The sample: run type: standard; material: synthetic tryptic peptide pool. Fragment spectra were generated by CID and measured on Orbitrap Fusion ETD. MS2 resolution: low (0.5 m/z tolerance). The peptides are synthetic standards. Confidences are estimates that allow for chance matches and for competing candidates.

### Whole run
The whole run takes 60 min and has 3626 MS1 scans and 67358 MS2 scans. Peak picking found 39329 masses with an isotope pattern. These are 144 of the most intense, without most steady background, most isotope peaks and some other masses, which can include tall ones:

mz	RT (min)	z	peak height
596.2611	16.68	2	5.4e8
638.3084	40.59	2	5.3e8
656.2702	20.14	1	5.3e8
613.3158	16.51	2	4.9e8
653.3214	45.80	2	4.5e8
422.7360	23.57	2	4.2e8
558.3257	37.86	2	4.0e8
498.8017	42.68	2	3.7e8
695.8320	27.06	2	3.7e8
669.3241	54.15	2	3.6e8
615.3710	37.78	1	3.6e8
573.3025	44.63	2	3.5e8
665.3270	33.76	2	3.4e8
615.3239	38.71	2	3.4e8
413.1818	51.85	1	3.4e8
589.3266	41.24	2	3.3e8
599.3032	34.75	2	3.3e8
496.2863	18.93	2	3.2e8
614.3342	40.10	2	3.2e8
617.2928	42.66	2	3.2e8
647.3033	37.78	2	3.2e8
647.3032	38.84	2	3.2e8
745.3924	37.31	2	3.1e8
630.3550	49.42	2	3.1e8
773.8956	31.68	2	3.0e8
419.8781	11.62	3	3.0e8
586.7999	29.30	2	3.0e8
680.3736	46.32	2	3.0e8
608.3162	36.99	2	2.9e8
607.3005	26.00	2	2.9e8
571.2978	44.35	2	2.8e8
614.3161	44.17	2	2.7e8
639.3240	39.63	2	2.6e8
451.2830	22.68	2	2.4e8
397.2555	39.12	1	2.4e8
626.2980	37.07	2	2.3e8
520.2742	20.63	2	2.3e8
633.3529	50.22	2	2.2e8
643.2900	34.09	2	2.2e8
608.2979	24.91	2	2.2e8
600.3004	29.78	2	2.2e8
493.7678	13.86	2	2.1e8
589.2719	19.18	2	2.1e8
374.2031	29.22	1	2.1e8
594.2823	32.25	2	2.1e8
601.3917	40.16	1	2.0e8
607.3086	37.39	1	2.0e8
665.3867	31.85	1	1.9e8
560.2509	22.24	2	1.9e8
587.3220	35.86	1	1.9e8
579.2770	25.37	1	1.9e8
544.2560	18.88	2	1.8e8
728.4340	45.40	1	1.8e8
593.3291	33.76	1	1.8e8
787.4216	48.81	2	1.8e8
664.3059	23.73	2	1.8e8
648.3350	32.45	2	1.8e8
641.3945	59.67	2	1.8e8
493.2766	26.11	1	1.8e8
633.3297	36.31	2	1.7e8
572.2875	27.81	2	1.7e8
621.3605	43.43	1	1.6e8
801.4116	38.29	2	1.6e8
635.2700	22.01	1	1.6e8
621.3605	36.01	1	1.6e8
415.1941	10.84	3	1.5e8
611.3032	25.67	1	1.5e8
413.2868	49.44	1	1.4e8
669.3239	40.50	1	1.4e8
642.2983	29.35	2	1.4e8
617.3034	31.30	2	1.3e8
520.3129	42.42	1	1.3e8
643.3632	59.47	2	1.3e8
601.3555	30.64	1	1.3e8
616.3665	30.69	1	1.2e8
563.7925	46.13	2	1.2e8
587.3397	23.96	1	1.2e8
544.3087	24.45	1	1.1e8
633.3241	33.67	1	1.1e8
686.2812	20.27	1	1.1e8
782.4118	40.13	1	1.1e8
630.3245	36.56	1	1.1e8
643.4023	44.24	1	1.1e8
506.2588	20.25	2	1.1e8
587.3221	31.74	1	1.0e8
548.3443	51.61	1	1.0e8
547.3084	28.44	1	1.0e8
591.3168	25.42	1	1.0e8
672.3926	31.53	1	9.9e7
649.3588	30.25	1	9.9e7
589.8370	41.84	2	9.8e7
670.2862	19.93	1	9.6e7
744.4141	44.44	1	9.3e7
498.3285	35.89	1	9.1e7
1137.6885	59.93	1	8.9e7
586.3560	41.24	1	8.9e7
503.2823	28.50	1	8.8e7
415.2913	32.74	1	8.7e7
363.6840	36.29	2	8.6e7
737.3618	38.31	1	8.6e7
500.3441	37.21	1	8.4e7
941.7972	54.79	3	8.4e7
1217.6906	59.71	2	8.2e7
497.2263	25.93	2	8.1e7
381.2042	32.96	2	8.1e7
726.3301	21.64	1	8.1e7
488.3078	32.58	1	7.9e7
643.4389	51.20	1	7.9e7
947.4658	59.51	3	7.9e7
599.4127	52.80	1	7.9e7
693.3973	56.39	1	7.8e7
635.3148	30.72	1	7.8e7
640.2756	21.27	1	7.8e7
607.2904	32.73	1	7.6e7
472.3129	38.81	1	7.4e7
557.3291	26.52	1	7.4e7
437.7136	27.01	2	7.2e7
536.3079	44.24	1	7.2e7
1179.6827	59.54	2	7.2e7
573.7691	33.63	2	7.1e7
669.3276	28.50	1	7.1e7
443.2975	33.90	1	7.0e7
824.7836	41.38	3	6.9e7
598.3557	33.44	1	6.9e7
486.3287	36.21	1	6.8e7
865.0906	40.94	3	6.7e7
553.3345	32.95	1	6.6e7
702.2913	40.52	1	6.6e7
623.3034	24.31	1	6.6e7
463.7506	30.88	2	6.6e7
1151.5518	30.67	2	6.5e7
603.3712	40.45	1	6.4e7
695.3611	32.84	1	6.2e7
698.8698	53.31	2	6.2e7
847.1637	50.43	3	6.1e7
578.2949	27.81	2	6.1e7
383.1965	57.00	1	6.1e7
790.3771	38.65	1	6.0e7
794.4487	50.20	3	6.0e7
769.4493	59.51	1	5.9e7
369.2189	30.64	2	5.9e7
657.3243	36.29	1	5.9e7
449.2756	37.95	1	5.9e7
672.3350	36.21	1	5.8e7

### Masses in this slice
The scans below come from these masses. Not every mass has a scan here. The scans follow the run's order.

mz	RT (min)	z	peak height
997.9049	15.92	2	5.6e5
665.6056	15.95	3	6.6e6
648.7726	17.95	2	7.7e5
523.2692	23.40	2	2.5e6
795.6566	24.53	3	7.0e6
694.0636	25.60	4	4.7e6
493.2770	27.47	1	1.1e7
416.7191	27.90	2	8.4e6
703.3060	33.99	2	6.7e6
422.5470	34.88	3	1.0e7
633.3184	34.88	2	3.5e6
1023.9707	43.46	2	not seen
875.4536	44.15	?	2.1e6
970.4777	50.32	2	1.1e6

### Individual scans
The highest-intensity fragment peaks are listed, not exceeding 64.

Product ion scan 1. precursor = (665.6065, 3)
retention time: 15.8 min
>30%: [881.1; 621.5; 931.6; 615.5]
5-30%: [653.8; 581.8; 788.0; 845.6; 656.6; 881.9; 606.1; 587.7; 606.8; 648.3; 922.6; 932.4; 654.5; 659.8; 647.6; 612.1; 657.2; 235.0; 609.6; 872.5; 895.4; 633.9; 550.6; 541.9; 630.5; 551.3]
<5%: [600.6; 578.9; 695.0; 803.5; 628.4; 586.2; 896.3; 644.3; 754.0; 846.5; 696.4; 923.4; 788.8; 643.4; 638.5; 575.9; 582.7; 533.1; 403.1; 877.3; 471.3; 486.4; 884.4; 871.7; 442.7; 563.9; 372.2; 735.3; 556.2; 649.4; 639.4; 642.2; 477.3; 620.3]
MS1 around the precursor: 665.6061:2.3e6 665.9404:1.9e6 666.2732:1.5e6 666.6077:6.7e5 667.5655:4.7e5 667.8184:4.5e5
Marked peaks:
735.3  y7
895.4  y8 +C[Carbamidomethyl]
556.2  y10²⁺ +SE
372.2  b3 +FSH
471.3  b4 +V
586.2  b5 +D
884.4  b8 +SPN
788.0  b14²⁺
845.6  b15²⁺ +D
931.6  b17²⁺ +AT
403.1  y4-H2O
877.3  y8-H2O
587.7  y16³⁺ or b16³⁺
621.5  b17³⁺ or b11-H2O²⁺
881.1  y16²⁺ or b16²⁺
659.8  p-H2O³⁺
896.3  y8+i
Likeliest peptide: FSHVDSPNSEC[Carbamidomethyl]KGEDATD (prob. 0.99)

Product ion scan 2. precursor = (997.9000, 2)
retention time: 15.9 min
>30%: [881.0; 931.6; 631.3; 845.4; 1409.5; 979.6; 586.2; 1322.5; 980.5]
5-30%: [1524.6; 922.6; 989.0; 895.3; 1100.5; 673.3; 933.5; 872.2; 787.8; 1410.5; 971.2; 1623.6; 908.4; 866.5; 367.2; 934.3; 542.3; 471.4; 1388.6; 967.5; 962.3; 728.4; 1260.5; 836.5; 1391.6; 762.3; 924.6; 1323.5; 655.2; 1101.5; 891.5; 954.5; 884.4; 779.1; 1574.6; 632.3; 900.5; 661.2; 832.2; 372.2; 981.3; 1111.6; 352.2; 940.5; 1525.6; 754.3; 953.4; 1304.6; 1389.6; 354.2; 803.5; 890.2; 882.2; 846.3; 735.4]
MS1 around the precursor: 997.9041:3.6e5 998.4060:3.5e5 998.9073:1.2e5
The same neutral mass as scan 1, in a different charge state and at about the same time. The peaks in common include that scan's b4, b5, b8, b14²⁺, b15²⁺, b17²⁺, y7 and y8.
Marked peaks:
735.4  y7
895.3  y8 +C[Carbamidomethyl]
1322.5  y12
1409.5  y13 +S
1524.6  y14 +D
1623.6  y15 +V
924.6  y17²⁺ +SH
372.2  b3 +FSH
471.4  b4 +V
586.2  b5 +D
673.3  b6 +S
884.4  b8 +PN
1100.5  b10 +SE
1260.5  b11 +C[Carbamidomethyl]
1388.6  b12 +K
1574.6  b14 +GE
787.8  b14²⁺
845.4  b15²⁺ +D
931.6  b17²⁺ +AT
1304.6  y12-H2O
803.5  y15-H2O²⁺
354.2  b3-H2O
655.2  b6-H2O
866.5  b8-H2O
953.4  b9-H2O
954.5  b9-NH3
881.0  y16²⁺ or b16²⁺
989.0  p-H2O²⁺
1101.5  b10+i
1323.5  y12+i
1389.6  b12+i
1410.5  y13+i
1525.6  y14+i
Likeliest peptide: FSHVDSPNSEC[Carbamidomethyl]KGEDATD (prob. 0.90)

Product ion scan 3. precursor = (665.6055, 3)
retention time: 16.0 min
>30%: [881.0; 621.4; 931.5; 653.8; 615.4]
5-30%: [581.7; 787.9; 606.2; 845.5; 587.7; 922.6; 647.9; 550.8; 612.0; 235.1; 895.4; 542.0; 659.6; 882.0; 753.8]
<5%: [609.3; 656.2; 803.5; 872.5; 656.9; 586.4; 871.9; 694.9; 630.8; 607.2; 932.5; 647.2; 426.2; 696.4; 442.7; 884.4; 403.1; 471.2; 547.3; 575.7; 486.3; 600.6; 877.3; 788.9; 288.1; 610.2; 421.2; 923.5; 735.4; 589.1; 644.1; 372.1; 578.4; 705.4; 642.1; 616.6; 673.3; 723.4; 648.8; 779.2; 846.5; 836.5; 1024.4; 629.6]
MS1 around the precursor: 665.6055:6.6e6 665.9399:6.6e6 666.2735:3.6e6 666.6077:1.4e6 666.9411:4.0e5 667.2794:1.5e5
Same precursor as scan 1 and at about the same time. Shared peaks include scan 1's b4, b5, b8, b14²⁺, b15²⁺, b17²⁺, y7 and y8.
Marked peaks:
421.2  y4
735.4  y7 +KGE
895.4  y8 +C[Carbamidomethyl]
1024.4  y9 +E
372.1  b3 +FSH
471.2  b4 +V
586.4  b5 +D
673.3  b6 +S
884.4  b8 +PN
486.3  b9²⁺ +S
550.8  b10²⁺ +E
630.8  b11²⁺ +C[Carbamidomethyl]
694.9  b12²⁺ +K
787.9  b14²⁺ +GE
845.5  b15²⁺ +D
931.5  b17²⁺ +AT
621.4  b17³⁺
288.1  y3-H2O
403.1  y4-H2O
877.3  y8-H2O
922.6  b17-H2O²⁺
581.7  y16-H2O³⁺ or b16-H2O³⁺
587.7  y16³⁺ or b16³⁺
881.0  y16²⁺ or b16²⁺
Likeliest peptide: FSHVDSPNSEC[Carbamidomethyl]KGEDATD (prob. 0.99)

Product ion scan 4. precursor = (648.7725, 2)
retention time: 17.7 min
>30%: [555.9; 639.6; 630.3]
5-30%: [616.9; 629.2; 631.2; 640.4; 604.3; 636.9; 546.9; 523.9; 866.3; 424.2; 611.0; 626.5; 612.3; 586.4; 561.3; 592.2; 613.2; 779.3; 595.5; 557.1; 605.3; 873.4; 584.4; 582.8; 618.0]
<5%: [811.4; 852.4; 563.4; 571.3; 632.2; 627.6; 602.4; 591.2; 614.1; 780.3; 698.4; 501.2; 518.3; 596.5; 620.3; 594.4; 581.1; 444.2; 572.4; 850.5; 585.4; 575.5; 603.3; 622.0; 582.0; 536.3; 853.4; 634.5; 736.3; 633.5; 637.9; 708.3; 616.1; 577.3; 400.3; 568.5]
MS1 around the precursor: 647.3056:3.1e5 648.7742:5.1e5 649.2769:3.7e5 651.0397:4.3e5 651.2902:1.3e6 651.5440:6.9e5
Marked peaks:
424.2  y5
779.3  y8 +AM[Oxidation]H
866.3  y9 +S
555.9  y11²⁺ +PF
518.3  b5
736.3  b7 +AM[Oxidation]
873.4  b8 +H
546.9  y11-H2O²⁺
604.3  y12-H2O²⁺
571.3  b6-H2O
639.6  p-H2O²⁺
Likeliest peptide: ADPFSAM[Oxidation]HPGHGG (prob. 0.99)

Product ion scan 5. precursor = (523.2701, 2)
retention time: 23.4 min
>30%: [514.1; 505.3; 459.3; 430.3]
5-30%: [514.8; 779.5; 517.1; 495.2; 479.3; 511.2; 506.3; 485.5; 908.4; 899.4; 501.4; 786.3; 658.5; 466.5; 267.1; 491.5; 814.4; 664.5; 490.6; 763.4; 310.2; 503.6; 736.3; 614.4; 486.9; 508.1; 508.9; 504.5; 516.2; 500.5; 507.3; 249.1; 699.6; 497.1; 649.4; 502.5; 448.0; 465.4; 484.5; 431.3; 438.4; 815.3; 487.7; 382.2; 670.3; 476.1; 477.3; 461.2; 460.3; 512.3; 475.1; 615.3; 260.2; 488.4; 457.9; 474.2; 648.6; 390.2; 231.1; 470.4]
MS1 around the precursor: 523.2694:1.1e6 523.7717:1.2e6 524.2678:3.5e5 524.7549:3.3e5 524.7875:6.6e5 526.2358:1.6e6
Marked peaks:
260.2  y2 +LK
664.5  y5 +LYQ
779.5  y6 +D
390.2  y6²⁺
908.4  y7 +E
267.1  b2 +HE
382.2  b3 +D
495.2  b4 +L
786.3  b6 +YQ
899.4  b7 +L
249.1  b2-H2O
514.1  p-H2O²⁺
Likeliest peptide: HEDLYQLK (prob. 0.99)

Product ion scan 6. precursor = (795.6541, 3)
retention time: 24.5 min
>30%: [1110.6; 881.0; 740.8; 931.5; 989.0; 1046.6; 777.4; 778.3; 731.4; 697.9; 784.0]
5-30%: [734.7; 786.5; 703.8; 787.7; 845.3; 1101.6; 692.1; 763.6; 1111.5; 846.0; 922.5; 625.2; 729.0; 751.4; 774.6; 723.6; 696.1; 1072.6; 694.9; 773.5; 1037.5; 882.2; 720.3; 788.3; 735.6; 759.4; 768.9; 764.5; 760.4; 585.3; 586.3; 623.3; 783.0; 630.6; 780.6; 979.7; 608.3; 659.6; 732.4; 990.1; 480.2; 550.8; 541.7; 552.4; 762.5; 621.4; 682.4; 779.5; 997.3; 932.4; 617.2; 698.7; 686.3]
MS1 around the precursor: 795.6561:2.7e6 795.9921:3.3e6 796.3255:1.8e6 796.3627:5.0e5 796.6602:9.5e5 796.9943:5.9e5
Relative to scan 1, the neutral mass is about 390.14 Da heavier. Shared peaks include scan 1's b15²⁺ and b17²⁺. Shifted by that mass, divided by the ion's charge: scan 1's y10²⁺ to 751.4 (y13²⁺ here).
Marked peaks:
625.2  y5
696.1  y6 +A
997.3  y9 +GED
751.4  y13²⁺
550.8  b10²⁺
694.9  b12²⁺ +C[Carbamidomethyl]K
723.6  b13²⁺ +G
845.3  b15²⁺ +ED
881.0  b16²⁺ +A
931.5  b17²⁺ +T
989.0  b18²⁺ +D
1046.6  b19²⁺ +D
697.9  b19³⁺
1110.6  b20²⁺ +Q
608.3  y5-NH3
1037.5  b19-H2O²⁺
1101.6  b20-H2O²⁺
922.5  b17-H2O²⁺ or y8-H2O
Likeliest peptide: FSHVDSPNSEC[Carbamidomethyl]KGEDATDDQF (prob. 0.99)

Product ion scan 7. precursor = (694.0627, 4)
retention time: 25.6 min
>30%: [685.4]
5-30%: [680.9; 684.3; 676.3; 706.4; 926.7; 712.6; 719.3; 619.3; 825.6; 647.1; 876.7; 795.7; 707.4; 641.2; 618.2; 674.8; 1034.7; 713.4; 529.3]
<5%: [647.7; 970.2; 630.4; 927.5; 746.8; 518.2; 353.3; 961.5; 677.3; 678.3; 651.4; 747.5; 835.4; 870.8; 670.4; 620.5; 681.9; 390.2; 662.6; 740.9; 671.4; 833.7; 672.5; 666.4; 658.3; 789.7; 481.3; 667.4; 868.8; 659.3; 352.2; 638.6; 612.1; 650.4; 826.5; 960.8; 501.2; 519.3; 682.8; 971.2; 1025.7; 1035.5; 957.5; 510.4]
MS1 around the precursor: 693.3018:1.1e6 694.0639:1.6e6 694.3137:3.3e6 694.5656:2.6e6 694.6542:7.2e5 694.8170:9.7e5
Marked peaks:
390.2  y3 +NEK
518.2  y4 +Q
619.3  y5 +T
706.4  y6 +S
835.4  y7 +E
712.6  b12²⁺
926.7  b16²⁺
719.3  b19³⁺ +SES
620.5  y5+i
707.4  y6+i
Likeliest peptide: PGHYEFTQVHNLPESDSESTQNEK (prob. 0.99)

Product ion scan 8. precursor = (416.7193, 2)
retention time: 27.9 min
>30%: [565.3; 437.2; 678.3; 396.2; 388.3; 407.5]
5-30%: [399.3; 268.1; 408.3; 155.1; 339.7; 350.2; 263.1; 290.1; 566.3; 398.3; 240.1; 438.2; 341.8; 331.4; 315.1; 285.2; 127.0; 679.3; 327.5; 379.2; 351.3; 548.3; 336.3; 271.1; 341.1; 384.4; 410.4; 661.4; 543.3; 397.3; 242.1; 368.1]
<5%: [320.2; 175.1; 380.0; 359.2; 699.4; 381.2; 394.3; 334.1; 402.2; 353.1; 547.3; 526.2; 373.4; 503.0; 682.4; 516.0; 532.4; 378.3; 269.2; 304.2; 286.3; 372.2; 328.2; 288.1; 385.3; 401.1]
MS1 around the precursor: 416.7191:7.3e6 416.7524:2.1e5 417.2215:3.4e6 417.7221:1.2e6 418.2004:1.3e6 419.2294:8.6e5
Marked peaks:
290.1  y2 +RD
437.2  y3 +F
565.3  y4 +Q
678.3  y5 +L
339.7  y5²⁺
388.3  y6²⁺ +P
155.1  b2 +GP
268.1  b3 +L
396.2  b4 +Q
543.3  b5 +F
699.4  b6 +R
350.2  b6²⁺
547.3  y4-H2O
548.3  y4-NH3
661.4  y5-NH3
526.2  b5-NH3
682.4  b6-NH3
127.0  a2
240.1  a3
407.5  p-H2O²⁺
397.3  b4+i
438.2  y3+i
566.3  y4+i
679.3  y5+i
Likeliest peptide: GPLQFRD (prob. 0.99)

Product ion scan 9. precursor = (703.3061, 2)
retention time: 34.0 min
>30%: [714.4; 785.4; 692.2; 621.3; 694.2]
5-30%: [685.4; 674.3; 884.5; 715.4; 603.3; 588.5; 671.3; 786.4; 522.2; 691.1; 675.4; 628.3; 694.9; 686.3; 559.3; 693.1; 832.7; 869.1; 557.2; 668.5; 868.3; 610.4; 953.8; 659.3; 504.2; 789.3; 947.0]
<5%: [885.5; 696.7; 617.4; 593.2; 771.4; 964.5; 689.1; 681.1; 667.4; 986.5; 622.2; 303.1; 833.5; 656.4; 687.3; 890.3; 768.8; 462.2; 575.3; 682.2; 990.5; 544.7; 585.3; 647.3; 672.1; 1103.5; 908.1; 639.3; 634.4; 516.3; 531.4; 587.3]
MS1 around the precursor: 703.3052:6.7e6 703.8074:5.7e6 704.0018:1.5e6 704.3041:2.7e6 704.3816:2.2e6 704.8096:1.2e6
Marked peaks:
303.1  y2 +FH
617.4  y5 +SNI
714.4  y6 +P
785.4  y7 +A
884.5  y8 +V
544.7  y10²⁺ +GM[Oxidation]
588.5  y11²⁺ +S
522.2  b5
621.3  b6 +V
692.2  b7 +A
789.3  b8 +P
990.5  b10 +SN
1103.5  b11 +I
504.2  b5-H2O
603.3  b6-H2O
674.3  b7-H2O
771.4  b8-H2O
593.2  a6
694.2  p-H2O²⁺
622.2  b6+i
675.4  b7-H2O+i
693.1  b7+i
715.4  y6+i
786.4  y7+i
885.5  y8+i
Likeliest peptide: DDSGM[Oxidation]VAPSNIFH (prob. 0.99)

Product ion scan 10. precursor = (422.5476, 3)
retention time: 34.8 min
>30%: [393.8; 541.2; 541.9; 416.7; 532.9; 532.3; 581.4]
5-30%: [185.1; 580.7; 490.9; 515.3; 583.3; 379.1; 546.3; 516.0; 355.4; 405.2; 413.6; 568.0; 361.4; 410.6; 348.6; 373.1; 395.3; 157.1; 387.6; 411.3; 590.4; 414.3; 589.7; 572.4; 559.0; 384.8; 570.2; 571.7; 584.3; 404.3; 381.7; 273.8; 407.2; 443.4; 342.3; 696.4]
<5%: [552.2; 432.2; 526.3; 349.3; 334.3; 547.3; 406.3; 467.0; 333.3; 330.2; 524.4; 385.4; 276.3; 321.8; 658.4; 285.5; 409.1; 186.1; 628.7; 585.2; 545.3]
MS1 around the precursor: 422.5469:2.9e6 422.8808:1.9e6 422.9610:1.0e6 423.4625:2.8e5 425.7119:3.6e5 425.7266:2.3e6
Marked peaks:
411.3  y4
526.3  y5 +D
583.3  y6 +G
696.4  y7 +L
348.6  y7²⁺
490.9  y9²⁺ +FH
541.2  y10²⁺ +T
361.4  y10³⁺
393.8  y11³⁺ +P
185.1  b2 +SP
570.2  b5 +TFH
568.0  b11²⁺
379.1  b11³⁺
552.2  b5-H2O
157.1  a2
405.2  a4
416.7  p-H2O³⁺
584.3  y6+i
Likeliest peptide: SPTFHLGDAAHL (prob. 0.98)

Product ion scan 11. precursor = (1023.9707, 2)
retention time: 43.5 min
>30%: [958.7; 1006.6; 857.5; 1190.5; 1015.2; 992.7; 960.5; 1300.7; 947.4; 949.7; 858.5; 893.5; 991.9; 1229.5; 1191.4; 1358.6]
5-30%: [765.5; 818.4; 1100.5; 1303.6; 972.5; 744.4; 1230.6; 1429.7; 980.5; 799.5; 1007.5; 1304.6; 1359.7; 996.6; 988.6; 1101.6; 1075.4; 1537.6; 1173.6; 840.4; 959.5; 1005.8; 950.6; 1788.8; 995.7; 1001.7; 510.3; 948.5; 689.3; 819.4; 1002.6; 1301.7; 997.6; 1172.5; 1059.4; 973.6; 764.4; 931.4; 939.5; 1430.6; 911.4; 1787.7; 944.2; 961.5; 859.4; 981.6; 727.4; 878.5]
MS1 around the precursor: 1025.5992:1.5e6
Marked peaks:
689.3  y6
818.4  y7 +E
947.4  y8 +E
1075.4  y9 +Q
1190.5  y10 +D
1303.6  y11 +L
1537.6  y13 +SF
510.3  b5
744.4  b7 +SF
857.5  b8 +L
972.5  b9 +D
1100.5  b10 +Q
1229.5  b11 +E
1358.6  b12 +E
1429.7  b13 +A
1787.7  b16 +DDQ
1172.5  y10-H2O
727.4  b7-NH3
840.4  b8-NH3
1015.2  p-H2O²⁺
819.4  y7+i
858.5  b8+i
948.5  y8+i
973.6  b9+i
1101.6  b10+i
1191.4  y10+i
1230.6  b11+i
1304.6  y11+i
1359.7  b12+i
1430.6  b13+i
1788.8  b16+i
Likeliest peptide: LGNPQSFLDQEEADDQQL (prob. 0.99)

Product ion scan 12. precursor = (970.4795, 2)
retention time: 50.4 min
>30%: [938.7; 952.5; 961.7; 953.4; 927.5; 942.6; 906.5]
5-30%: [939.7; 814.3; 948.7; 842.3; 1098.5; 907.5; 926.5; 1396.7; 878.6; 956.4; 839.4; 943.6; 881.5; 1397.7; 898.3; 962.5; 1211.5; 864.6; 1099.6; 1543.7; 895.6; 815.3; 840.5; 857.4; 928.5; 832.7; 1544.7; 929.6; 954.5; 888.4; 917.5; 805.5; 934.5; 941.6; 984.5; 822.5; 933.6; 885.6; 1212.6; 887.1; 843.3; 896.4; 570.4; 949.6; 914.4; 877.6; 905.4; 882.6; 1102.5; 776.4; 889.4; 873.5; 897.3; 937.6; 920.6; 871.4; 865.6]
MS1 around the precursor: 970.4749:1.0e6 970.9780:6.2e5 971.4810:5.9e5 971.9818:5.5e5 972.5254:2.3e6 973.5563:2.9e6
Marked peaks:
570.4  y4
814.3  y6 +DE
927.5  y7 +I
984.5  y8 +G
1098.5  y9 +N
1211.5  y10 +L
1396.7  y12 +GQ
1543.7  y13 +F
864.6  y15²⁺ +AI
956.4  b9
961.7  p-H2O²⁺
815.3  y6+i
928.5  y7+i
1099.6  y9+i
1212.6  y10+i
1397.7  y12+i
1544.7  y13+i
Likeliest peptide: PDAIFGQLNGIDEYLM[Oxidation]K (prob. 0.99)

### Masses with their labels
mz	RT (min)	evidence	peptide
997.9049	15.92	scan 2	FSHVDSPNSEC[Carbamidomethyl]KGEDATD
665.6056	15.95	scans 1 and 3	FSHVDSPNSEC[Carbamidomethyl]KGEDATD
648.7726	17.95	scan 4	ADPFSAM[Oxidation]HPGHGG
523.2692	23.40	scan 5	HEDLYQLK
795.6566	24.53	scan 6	FSHVDSPNSEC[Carbamidomethyl]KGEDATDDQF
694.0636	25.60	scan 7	PGHYEFTQVHNLPESDSESTQNEK
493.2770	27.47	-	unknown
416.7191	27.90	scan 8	GPLQFRD
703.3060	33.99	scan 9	DDSGM[Oxidation]VAPSNIFH
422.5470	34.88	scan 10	SPTFHLGDAAHL
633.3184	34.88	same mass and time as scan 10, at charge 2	SPTFHLGDAAHL
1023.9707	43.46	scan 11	LGNPQSFLDQEEADDQQL
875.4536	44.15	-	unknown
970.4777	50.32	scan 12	PDAIFGQLNGIDEYLM[Oxidation]K